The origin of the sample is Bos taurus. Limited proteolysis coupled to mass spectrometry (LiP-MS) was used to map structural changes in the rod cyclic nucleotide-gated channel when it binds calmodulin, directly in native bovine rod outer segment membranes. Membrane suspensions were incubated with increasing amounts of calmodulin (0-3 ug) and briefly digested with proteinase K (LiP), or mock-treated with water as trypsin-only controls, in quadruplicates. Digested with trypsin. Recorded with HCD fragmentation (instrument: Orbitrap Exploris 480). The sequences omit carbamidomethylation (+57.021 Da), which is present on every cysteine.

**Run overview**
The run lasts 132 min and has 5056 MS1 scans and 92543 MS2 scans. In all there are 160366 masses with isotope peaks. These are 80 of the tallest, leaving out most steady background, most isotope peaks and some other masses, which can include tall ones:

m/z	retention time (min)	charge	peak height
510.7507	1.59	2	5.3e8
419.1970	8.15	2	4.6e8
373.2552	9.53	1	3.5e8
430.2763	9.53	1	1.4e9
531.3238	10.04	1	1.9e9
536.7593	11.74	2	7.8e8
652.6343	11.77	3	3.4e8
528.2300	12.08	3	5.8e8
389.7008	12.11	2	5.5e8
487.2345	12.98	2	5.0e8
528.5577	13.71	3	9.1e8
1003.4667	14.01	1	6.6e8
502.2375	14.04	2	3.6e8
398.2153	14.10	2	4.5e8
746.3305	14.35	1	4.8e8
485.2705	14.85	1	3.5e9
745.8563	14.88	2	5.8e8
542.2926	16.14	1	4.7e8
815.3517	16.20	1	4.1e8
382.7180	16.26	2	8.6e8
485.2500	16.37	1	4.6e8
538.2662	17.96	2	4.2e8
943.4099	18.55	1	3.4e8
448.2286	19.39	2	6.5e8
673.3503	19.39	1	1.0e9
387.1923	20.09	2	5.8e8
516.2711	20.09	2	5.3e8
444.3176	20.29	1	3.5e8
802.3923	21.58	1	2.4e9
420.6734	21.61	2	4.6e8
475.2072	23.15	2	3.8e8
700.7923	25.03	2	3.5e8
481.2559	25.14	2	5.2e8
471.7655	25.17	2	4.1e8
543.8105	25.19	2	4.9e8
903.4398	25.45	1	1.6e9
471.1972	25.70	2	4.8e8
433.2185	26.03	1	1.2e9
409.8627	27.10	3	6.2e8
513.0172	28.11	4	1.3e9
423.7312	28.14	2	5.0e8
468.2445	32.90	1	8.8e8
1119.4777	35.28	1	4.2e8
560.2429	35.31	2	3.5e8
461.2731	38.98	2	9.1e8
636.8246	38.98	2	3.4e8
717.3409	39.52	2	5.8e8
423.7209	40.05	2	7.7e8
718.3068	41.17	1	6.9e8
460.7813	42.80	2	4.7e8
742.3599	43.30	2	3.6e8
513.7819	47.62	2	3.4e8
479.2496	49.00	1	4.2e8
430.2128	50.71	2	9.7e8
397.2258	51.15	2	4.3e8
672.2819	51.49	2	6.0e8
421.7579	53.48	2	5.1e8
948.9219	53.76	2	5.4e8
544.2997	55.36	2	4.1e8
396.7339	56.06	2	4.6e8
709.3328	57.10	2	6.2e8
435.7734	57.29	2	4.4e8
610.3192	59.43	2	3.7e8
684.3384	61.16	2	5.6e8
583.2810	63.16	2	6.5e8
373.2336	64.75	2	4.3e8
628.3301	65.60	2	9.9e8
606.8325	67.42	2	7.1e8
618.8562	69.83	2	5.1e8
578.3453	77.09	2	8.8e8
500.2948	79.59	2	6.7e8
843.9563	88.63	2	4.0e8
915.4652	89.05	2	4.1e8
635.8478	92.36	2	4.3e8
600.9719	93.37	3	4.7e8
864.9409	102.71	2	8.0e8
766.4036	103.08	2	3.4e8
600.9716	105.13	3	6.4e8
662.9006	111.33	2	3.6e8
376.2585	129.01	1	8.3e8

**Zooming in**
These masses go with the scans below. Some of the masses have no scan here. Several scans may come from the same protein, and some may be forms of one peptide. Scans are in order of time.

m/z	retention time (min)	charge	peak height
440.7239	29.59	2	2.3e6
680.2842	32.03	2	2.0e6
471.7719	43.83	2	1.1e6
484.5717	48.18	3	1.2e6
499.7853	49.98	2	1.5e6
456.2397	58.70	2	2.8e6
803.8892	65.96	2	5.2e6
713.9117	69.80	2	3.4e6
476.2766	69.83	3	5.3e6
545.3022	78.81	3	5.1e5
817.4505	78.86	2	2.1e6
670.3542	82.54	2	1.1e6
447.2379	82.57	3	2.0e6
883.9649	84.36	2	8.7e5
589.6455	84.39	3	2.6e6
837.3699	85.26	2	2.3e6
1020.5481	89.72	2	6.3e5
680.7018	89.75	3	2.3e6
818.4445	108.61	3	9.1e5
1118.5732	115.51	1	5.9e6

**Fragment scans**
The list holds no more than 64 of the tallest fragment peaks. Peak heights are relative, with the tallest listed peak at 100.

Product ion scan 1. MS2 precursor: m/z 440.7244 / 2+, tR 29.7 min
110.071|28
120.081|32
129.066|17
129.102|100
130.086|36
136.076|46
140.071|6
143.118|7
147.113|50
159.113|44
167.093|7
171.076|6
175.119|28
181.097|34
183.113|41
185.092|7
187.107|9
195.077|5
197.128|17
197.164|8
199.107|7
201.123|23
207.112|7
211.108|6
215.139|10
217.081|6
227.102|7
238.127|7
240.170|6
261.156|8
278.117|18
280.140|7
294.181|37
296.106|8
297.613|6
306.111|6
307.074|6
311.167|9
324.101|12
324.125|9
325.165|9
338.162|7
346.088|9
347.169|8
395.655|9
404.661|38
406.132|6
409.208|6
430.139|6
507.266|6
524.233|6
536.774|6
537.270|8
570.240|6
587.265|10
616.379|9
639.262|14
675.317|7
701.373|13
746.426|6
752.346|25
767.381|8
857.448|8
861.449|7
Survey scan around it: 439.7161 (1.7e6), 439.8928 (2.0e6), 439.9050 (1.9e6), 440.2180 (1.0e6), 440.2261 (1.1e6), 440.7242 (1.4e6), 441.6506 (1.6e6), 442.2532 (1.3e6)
Matches:
#1 KLDDDFK (firm, 99%)
From: SH3 domain containing GRB2 like 2, endophilin A1 (SH3GL2, Q08DX1)
Assignments:
y1-H2O	129.102
y1	147.113
y2	294.181
y1-NH3	130.086
F immonium	120.081
y6	752.346
y5	639.262
b5	587.265
DDD internal	346.088
b5-NH3	570.240
y4	524.233
y3	409.208

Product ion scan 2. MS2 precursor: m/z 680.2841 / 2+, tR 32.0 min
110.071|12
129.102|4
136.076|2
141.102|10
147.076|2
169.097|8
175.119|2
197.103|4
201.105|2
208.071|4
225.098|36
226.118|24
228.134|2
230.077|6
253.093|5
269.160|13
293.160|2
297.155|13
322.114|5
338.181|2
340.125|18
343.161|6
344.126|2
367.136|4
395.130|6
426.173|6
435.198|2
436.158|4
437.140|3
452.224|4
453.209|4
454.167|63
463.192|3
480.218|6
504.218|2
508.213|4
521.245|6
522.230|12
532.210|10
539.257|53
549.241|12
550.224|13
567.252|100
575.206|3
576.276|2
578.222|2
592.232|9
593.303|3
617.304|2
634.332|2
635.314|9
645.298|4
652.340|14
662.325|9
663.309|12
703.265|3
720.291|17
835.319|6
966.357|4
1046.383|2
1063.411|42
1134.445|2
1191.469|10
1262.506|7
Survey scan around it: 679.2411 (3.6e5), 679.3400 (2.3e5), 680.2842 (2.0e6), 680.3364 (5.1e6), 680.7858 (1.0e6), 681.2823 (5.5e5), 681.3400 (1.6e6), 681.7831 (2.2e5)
Matches:
#1 PAGAPMDQPCCR (firm, 99%)
From: SH3 domain containing GRB2 like 2, endophilin A1 (SH3GL2, Q08DX1)
Assignments:
y8	1063.411
b3	226.118
y5	720.291
a4	269.160
b4	297.155
a2	141.102
y10	1191.469
y8++	532.210
y4	592.232
b2	169.097
y11	1262.506
y6	835.319
y7	966.357
y5-NH3	703.265
y4-NH3	575.206
y9	1134.445
PMD internal	344.126
y1	175.119
y8-NH3	1046.383

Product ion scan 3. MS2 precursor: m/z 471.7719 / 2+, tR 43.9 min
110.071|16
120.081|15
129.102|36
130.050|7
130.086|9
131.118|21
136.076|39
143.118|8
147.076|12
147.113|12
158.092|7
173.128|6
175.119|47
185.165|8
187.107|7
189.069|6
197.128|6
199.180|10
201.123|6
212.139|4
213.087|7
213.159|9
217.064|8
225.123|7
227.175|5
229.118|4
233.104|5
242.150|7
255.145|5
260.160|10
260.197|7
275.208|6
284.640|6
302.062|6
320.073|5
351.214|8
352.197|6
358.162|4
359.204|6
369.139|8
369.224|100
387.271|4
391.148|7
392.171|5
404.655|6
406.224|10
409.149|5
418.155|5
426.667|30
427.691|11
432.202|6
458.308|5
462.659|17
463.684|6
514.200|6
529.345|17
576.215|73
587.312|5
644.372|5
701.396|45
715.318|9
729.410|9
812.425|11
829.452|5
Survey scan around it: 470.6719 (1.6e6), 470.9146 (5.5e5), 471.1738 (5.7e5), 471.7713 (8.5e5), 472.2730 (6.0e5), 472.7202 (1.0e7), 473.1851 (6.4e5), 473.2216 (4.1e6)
Matches:
#1 LQGDAAVLR (firm, 99%)
From: Immunoglobulin superfamily member 8 (IGSF8, F1MTR4)
Assignments:
y1	175.119
y7	701.396
y5	529.345
y8-NH3	812.425
y8-H2O++	406.224
b2	242.150
y1-NH3	158.092
b2-NH3	225.123
y8	829.452
y6	644.372
y4	458.308
y3	387.271

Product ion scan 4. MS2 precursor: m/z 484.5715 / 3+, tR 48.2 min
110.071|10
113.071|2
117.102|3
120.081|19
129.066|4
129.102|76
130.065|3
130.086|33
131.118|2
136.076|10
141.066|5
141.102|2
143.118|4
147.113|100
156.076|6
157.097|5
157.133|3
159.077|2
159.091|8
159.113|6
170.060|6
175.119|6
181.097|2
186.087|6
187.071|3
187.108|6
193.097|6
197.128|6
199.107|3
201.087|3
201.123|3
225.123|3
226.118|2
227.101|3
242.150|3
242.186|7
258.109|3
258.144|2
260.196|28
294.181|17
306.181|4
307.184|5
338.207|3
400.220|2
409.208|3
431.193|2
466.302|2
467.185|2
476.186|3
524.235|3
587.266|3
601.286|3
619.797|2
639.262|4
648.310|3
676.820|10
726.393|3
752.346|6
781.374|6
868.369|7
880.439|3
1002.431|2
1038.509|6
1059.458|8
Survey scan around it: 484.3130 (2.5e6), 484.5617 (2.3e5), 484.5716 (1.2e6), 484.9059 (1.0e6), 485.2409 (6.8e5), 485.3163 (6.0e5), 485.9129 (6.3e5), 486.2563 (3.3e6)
Relative to scan 1, this peptide measures about 571.26 Da heavier. The peaks in common include that scan's y1, y2, y3, y4, y5 and y6.
Matches:
#1 VGGAEGTKLDDDFK (firm, 99%)
From: SH3 domain containing GRB2 like 2, endophilin A1 (SH3GL2, Q08DX1)
Assignments:
y1	147.113
a2	129.102
y1-NH3	130.086
F immonium	120.081
y2	294.181
y13++	676.820
KL internal	242.186
GGA internal	186.087
y9	1038.509
y6	752.346
b2	157.097
GT-H2O internal	141.066
GA internal	129.066
y5	639.262
GAE internal	258.109
y7	880.439
EG internal	187.071
y12++	648.310
y3	409.208
y4	524.235
AE internal	201.087
GT internal	159.077
y11++	619.797

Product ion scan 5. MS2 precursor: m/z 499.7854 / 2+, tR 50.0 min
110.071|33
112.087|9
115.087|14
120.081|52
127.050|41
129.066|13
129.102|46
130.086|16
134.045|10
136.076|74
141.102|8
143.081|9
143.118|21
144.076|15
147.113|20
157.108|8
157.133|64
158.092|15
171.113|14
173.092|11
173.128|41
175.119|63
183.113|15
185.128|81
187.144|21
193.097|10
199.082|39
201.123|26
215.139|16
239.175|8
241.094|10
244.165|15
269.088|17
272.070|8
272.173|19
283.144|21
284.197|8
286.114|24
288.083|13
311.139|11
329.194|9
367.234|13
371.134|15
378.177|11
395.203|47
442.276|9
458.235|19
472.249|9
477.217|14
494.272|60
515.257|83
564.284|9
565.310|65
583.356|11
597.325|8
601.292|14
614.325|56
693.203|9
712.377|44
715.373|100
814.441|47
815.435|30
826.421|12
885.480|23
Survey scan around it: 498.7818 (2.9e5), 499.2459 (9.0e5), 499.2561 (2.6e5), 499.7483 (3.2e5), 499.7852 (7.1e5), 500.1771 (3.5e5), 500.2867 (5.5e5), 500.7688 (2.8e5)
Matches:
#1 LAVTVGPGER (firm, 99%)
From: Immunoglobulin superfamily member 8 (IGSF8, F1MTR4)
Assignments:
y7	715.373
y5	515.257
b2	185.128
a2	157.133
y1	175.119
y6	614.325
y8	814.441
y9	885.480
y4	458.235
y1-NH3	158.092
b4-H2O	367.234
R-NH3 immonium	112.087
b3	284.197
y1-H2O	157.108

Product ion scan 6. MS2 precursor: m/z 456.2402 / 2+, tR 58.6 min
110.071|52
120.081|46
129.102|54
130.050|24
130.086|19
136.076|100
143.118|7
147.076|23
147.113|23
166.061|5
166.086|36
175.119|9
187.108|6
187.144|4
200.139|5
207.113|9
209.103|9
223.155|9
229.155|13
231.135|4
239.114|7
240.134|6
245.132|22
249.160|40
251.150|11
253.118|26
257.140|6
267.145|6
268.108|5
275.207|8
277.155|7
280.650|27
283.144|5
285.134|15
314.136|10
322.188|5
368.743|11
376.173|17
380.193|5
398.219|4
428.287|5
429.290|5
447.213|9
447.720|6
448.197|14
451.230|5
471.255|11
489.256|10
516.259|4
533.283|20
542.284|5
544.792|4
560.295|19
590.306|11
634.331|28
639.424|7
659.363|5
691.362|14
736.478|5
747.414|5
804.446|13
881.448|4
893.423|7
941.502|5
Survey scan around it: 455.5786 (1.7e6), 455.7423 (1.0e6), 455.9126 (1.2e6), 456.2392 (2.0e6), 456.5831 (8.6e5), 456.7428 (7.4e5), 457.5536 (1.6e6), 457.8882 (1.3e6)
Matches:
#1 HTHLAVSF (firm, 98%)
From: Immunoglobulin superfamily member 8 (IGSF8, F1MTR4)
Assignments:
H immonium	110.071
F immonium	120.081
y1	166.086
b5++	280.650
y2	253.118
b4++	245.132
b5	560.295
b3	376.173
b4	489.256
b2	239.114
b6	659.363
b5-H2O	542.284
HLA internal	322.188

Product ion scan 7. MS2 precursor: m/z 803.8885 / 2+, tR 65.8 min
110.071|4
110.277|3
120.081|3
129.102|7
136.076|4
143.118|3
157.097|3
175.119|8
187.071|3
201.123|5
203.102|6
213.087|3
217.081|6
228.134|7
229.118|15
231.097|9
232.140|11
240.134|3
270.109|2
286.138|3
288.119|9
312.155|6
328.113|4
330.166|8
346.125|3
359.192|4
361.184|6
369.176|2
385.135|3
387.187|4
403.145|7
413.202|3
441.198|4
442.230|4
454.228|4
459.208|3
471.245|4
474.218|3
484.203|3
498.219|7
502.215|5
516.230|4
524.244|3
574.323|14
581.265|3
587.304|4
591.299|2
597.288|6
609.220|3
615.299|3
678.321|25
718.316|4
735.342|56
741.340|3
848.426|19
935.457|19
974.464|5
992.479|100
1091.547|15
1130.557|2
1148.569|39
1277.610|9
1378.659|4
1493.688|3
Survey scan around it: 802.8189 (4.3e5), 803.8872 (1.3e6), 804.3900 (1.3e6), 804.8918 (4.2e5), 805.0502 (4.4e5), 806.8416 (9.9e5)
Matches:
#1 LDTEGVGSLGPGYEGR (firm, 99%)
From: Immunoglobulin superfamily member 8 (IGSF8, F1MTR4)
Assignments:
y10	992.479
y7	735.342
y12	1148.569
y6	678.321
y9	935.457
y8	848.426
b2	229.118
y11	1091.547
y2	232.140
y13	1277.610
TEG internal	288.119
TE internal	231.097
y1	175.119
b3	330.166
GV-CO internal	129.102
DTEG internal	403.145
b5-H2O	498.219
TE-CO internal	203.102
b6-H2O	597.288
DT internal	217.081
y3	361.184
b3-H2O	312.155
a2	201.123
y10-H2O	974.464
b4-H2O	441.198
y7-NH3	718.316
Y immonium	136.076
TEGV internal	387.187
b5	516.230
a6	587.304
DTE-H2O internal	328.113
y14	1378.659
EGV internal	286.138
GV internal	157.097
b4	459.208
y15	1493.688
TE-H2O internal	213.087
EG internal	187.071
b8-H2O	741.340
b6	615.299
y4	524.244
y5	581.265
DTE internal	346.125
TEG-H2O internal	270.109
y12-H2O	1130.557

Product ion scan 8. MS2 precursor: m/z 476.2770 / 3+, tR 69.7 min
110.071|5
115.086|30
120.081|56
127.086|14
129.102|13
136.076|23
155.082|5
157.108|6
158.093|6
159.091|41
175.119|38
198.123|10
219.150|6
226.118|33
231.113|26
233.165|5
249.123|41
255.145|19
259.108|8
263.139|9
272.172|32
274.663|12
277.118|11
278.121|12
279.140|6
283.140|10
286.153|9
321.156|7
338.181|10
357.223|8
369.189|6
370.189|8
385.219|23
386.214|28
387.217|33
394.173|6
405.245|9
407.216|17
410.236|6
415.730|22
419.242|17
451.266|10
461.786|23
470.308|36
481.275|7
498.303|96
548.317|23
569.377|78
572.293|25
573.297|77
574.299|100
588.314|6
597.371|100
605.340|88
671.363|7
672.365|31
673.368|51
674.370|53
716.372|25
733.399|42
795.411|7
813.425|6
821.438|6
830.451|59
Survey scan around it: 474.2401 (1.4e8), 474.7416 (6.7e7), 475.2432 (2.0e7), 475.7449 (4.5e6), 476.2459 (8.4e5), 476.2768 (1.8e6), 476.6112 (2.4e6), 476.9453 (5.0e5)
Matches:
#1 REVLVPQGPLYR (firm, 99%)
From: Immunoglobulin superfamily member 8 (IGSF8, F1MTR4)
Assignments:
b5	597.371
b4	498.303
y5	605.340
a5	569.377
y7	830.451
y6	733.399
y1	175.119
a4	470.308
y6-NH3	716.372
Y immonium	136.076
b3	385.219
y4	548.317
y7++	415.730
y7-NH3++	407.216
y4++	274.663
y2	338.181
PQG internal	283.140
y3	451.266
b2	286.153
a3	357.223
y2-NH3	321.156
b4-NH3	481.275
y5-NH3	588.314
y1-H2O	157.108
y7-NH3	813.425
y1-NH3	158.093

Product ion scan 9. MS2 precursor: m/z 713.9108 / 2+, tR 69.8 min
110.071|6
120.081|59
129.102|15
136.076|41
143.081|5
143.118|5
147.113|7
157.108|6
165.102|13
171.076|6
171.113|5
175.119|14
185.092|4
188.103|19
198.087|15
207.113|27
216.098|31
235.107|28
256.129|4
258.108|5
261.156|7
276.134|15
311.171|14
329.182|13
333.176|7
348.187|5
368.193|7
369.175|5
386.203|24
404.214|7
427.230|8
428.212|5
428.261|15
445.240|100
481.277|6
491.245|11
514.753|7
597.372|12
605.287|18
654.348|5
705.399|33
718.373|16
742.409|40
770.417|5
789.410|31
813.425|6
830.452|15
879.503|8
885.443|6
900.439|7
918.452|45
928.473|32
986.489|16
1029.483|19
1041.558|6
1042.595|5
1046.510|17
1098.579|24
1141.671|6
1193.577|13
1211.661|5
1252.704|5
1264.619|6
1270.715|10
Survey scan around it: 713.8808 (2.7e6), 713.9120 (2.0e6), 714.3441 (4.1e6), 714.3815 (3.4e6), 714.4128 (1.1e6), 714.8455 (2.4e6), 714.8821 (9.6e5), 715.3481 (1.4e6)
Same neutral mass as scan 8, in a different charge state and at about the same time. The peaks in common include that scan's b5, y1 and y7.
Matches:
#1 REVLVPQGPLYR (good, 95%)
From: Immunoglobulin superfamily member 8 (IGSF8, F1MTR4)
Assignments:
Y immonium	136.076
precursor-NH3++	705.399
y7	830.452
y1	175.119
b5	597.372
y11	1270.715
b8	879.503
b3-NH3	368.193
y1-H2O	157.108
y7-NH3	813.425
b4-NH3	481.277
y10	1141.671
y9	1042.595
b11	1252.704

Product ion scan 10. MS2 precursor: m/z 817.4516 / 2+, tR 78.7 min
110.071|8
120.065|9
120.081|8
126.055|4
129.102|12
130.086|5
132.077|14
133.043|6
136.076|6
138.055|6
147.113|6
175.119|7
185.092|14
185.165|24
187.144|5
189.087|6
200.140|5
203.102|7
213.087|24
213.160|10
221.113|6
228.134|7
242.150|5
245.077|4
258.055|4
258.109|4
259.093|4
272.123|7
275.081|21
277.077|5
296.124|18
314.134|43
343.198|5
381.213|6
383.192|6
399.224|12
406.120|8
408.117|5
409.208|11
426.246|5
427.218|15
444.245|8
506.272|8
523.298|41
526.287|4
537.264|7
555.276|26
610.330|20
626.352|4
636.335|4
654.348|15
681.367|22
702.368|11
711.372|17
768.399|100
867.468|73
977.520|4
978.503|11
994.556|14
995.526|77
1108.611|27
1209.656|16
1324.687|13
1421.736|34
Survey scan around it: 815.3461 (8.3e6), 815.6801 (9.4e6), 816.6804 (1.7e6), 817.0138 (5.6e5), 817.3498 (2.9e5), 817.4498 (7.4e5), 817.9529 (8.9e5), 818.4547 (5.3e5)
Matches:
#1 VLPDTLQVSASPPGPR (firm, 99%)
From: Immunoglobulin superfamily member 8 (IGSF8, F1MTR4)
Assignments:
y8	768.399
y10	995.526
y9	867.468
PDT internal	314.134
y5	523.298
y14	1421.736
y11	1108.611
PDTLQ internal	555.276
PD internal	213.087
a2	185.165
y7	681.367
y6	610.330
PDT-H2O internal	296.124
y14++	711.372
y12	1209.656
LPDT internal	427.218
PDTLQV internal	654.348
SP internal	185.092
y13	1324.687
y10-NH3	978.503
y14-H2O++	702.368
b2	213.160
y5-NH3	506.272
y1	175.119
QV internal	228.134
y4	426.246
TLQ internal	343.198
QV-CO internal	200.140
LQ internal	242.150
b5	526.287
y10-H2O	977.520

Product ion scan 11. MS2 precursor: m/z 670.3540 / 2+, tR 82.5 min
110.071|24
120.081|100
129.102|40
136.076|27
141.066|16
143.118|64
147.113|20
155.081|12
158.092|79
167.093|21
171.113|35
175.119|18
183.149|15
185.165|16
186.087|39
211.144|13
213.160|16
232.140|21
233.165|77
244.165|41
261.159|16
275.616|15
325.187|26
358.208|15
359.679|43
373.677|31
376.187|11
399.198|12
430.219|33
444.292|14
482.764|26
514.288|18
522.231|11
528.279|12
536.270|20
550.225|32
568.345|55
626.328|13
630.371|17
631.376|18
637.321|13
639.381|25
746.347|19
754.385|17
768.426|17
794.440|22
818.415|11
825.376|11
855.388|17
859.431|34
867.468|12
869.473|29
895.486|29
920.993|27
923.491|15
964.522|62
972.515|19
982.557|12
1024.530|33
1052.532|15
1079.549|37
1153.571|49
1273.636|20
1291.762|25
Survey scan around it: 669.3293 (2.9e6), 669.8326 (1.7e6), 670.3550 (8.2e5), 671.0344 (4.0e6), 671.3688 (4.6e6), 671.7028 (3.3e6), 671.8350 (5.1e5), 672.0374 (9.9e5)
Matches:
#1 FIDPLQNLHDK (firm, 99%)
From: SH3 domain containing GRB2 like 2, endophilin A1 (SH3GL2, Q08DX1)
Assignments:
F immonium	120.081
a2	233.165
y8	964.522
y1-H2O	129.102
y9	1079.549
y8++	482.764
H immonium	110.071
y1	147.113
y6	754.385
b2	261.159
b8-H2O	923.491
y5	626.328
y7	867.468
y3	399.198
b3	376.187

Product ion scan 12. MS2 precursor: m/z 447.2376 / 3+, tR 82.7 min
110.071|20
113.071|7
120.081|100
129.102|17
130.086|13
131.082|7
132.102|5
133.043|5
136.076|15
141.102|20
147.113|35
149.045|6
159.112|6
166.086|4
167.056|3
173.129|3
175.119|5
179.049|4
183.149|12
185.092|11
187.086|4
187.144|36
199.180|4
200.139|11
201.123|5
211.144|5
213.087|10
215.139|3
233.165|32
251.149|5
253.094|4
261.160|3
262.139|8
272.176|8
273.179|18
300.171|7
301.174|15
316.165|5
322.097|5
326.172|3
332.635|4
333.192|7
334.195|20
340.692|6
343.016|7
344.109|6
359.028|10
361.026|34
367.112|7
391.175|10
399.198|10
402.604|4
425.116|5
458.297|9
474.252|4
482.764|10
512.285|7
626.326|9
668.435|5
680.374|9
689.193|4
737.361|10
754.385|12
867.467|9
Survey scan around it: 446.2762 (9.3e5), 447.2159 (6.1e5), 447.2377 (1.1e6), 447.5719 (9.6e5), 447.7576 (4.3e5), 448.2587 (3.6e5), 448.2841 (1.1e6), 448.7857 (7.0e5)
The same neutral mass as scan 11, at another charge and at about the same time. The peaks in common include that scan's b2, y1, y3, y5, y6, y7 and y8++.
Matches:
#1 FIDPLQNLHDK (firm, 99%)
From: SH3 domain containing GRB2 like 2, endophilin A1 (SH3GL2, Q08DX1)
Assignments:
F immonium	120.081
y1	147.113
a2	233.165
H immonium	110.071
y1-H2O	129.102
y1-NH3	130.086
y6	754.385
y8++	482.764
y3	399.198
y6-NH3	737.361
y7	867.467
y5	626.326
y2	262.139
y4	512.285
y8-NH3++	474.252
b2	261.160
IDP internal	326.172

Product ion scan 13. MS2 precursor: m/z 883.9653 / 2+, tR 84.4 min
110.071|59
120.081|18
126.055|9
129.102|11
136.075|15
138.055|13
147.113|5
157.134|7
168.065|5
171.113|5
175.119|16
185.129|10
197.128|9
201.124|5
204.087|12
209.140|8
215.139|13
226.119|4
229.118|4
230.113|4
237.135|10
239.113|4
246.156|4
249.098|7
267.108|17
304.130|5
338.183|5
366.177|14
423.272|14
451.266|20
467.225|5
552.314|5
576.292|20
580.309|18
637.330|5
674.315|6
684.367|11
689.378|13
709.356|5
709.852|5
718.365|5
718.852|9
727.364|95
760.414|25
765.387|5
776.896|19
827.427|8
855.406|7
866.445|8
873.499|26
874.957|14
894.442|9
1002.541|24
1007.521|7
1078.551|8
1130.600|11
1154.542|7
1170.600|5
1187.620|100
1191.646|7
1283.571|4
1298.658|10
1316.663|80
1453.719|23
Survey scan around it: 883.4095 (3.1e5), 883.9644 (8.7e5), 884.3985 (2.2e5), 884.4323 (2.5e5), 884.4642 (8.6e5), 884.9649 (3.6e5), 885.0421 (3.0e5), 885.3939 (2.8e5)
Matches:
#1 LTVHEGQELALGCLAR (firm, 99%)
From: Immunoglobulin superfamily member 8 (IGSF8, F1MTR4)
Assignments:
y11	1187.620
y13++	727.364
y12	1316.663
H immonium	110.071
y8	873.499
y7	760.414
y9	1002.541
y13	1453.719
y5	576.292
b4	451.266
y14++	776.896
b5	580.309
HE internal	267.108
y1	175.119
precursor-H2O++	874.957
VHE internal	366.177
a4	423.272
y6	689.378
b2	215.139
y10	1130.600
VH internal	237.135
y12-H2O	1298.658
LA internal	185.129
b2-H2O	197.128
y13-NH3++	718.852
VH-CO internal	209.140
b10	1078.551
y15++	827.427
b9	1007.521
LA-CO internal	157.134
HE-H2O internal	249.098
b11	1191.646
b7	765.387
y11-NH3	1170.600
b6	637.330
TVH internal	338.183
y13-H2O++	718.365
TV internal	201.124
a5	552.314
LG internal	171.113
TVHE internal	467.225
y2	246.156
HE-CO internal	239.113

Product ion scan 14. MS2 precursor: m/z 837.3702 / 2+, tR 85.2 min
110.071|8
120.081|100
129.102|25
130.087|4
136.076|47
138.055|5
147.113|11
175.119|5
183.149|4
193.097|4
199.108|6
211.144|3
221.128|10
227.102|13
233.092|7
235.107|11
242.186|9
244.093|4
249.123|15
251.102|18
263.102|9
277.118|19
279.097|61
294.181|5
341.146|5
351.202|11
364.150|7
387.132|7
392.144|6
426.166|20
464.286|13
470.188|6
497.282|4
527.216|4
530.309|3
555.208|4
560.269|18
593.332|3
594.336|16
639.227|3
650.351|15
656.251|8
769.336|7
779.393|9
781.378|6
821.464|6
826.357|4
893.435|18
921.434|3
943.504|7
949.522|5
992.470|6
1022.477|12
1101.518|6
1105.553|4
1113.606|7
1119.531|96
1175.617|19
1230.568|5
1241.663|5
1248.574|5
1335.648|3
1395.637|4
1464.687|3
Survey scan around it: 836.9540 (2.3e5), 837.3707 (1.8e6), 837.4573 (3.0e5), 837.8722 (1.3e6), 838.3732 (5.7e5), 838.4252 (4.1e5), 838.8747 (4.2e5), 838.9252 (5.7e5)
Matches:
#1 YDFEPENEGELGFK (firm, 99%)
From: SH3 domain containing GRB2 like 2, endophilin A1 (SH3GL2, Q08DX1)
Assignments:
F immonium	120.081
y10	1119.531
b2	279.097
Y immonium	136.076
y1-H2O	129.102
b3	426.166
FE internal	277.118
y10++	560.269
a2	251.102
y8	893.435
y6	650.351
FE-CO internal	249.123
y4	464.286
EP internal	227.102
y9	1022.477
y3	351.202
DF-CO internal	235.107
y1	147.113
y7	779.393
DF internal	263.102
PENEGE internal	656.251
DFE internal	392.144
EP-CO internal	199.108
EPEN internal	470.188
y10-H2O	1101.518
y11	1248.574
y11-H2O	1230.568
PEN internal	341.146
y2	294.181
b4	555.208
y1-NH3	130.087
a4	527.216
EN internal	244.093
y12	1395.637
y5	593.332

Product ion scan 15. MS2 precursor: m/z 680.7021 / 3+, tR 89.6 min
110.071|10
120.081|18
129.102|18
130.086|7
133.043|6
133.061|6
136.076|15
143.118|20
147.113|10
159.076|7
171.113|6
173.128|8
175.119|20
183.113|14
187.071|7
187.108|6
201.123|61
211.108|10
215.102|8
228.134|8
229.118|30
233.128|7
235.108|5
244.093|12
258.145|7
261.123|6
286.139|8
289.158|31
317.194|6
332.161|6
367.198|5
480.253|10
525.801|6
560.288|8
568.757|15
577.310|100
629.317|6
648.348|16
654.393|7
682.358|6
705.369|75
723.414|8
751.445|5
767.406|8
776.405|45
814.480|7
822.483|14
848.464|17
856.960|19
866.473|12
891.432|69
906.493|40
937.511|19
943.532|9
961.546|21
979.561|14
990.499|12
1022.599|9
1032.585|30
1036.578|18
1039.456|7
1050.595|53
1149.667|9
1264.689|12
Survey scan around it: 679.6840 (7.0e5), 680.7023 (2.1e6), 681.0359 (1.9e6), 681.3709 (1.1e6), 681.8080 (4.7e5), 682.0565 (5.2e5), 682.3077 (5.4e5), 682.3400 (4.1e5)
Matches:
#1 EVVGLRPDLAVDAGAPYAAR (firm, 99%)
From: Immunoglobulin superfamily member 8 (IGSF8, F1MTR4)
Assignments:
y5	577.310
y7	705.369
y9	891.432
a2	201.123
b10	1050.595
y8	776.405
y18++	906.493
y5++	289.158
b10-H2O	1032.585
b2	229.118
b9-H2O	961.546
GL-CO internal	143.118
y1	175.119
y17++	856.960
b8-H2O	848.464
y6	648.348
Y immonium	136.076
b9	979.561
b12	1264.689
b8	866.473
DAG internal	244.093
y10	990.499
b2-H2O	211.108
y4	480.253
a10	1022.599
b11	1149.667
AVD internal	286.139
VD internal	215.102
y5-NH3	560.288
b6	654.393
DA-CO internal	159.076
PY-CO internal	233.128
DA internal	187.071
y3	317.194
GL internal	171.113
b10++	525.801
PY internal	261.123
APY internal	332.161
VD-CO internal	187.108
YA internal	235.108
b4-H2O	367.198
b7	751.445

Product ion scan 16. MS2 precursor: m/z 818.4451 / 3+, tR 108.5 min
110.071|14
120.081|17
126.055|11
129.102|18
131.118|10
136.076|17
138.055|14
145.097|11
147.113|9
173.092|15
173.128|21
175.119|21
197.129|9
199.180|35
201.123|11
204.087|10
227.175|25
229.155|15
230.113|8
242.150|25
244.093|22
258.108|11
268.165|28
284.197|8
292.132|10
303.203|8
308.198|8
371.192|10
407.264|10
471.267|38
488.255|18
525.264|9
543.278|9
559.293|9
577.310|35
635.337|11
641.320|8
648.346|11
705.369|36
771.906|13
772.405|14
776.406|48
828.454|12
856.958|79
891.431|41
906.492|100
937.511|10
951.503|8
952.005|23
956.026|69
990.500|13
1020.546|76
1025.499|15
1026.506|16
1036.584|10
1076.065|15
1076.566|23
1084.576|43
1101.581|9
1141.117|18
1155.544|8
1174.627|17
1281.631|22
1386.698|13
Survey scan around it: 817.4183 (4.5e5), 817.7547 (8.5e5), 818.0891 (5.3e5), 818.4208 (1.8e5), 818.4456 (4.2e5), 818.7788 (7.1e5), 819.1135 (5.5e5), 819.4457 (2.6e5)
Against scan 15, the neutral mass is about 413.23 Da heavier. Recurring here: scan 15's y5, y6, y7, y8, y9, y10, y17++ and y18++.
Matches:
#1 ATLQEVVGLRPDLAVDAGAPYAAR (firm, 99%)
From: Immunoglobulin superfamily member 8 (IGSF8, F1MTR4)
Assignments:
y18++	906.492
y17++	856.958
y20++	1020.546
y19++	956.026
y8	776.406
y21++	1084.576
y9	891.431
y7	705.369
y5	577.310
b3-H2O	268.165
LQ internal	242.150
y21-NH3++ M+1	1076.566
DAG internal	244.093
y1	175.119
y22++	1141.117
y12	1174.627
Y immonium	136.076
b2	173.092
y21-NH3++	1076.065
y15++ M+1	772.405
y15++	771.906
y10	990.500
y14	1386.698
y16++	828.454
a2	145.097
y6	648.346
QE internal	258.108
LQE internal	371.192
b5	543.278
b5-H2O	525.264
LAV internal	284.197
QE-CO internal	230.113

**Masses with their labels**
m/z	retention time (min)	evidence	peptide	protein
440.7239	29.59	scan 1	KLDDDFK	SH3GL2
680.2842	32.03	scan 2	PAGAPMDQPCCR	SH3GL2
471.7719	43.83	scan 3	LQGDAAVLR	IGSF8
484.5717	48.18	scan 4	VGGAEGTKLDDDFK	SH3GL2
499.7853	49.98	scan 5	LAVTVGPGER	IGSF8
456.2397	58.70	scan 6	HTHLAVSF	IGSF8
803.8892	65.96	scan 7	LDTEGVGSLGPGYEGR	IGSF8
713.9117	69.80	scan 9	REVLVPQGPLYR	IGSF8
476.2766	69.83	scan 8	REVLVPQGPLYR	IGSF8
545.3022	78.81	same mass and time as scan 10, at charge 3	VLPDTLQVSASPPGPR	IGSF8
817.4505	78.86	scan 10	VLPDTLQVSASPPGPR	IGSF8
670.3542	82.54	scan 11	FIDPLQNLHDK	SH3GL2
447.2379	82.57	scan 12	FIDPLQNLHDK	SH3GL2
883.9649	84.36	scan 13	LTVHEGQELALGCLAR	IGSF8
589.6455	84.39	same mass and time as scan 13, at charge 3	LTVHEGQELALGCLAR	IGSF8
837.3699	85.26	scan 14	YDFEPENEGELGFK	SH3GL2
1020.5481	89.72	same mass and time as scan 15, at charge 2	EVVGLRPDLAVDAGAPYAAR	IGSF8
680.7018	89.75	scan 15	EVVGLRPDLAVDAGAPYAAR	IGSF8
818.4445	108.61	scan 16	ATLQEVVGLRPDLAVDAGAPYAAR	IGSF8
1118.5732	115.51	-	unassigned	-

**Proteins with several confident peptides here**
- Scans 1, 2, 4, 11, 12 and 14: 5 peptides of SH3 domain containing GRB2 like 2, endophilin A1 (SH3GL2, Q08DX1). These scans cover residues 21-34, 139-149, 285-296 and 299-312 of its 352 residues.
- Scans 3, 5, 6, 7, 8, 9, 10, 13, 15 and 16: 9 peptides of Immunoglobulin superfamily member 8 (IGSF8, F1MTR4). These scans cover residues 25-36, 102-110, 145-160, 171-186, 192-199, 211-234, 302-311 and 359-374 of its 610 residues.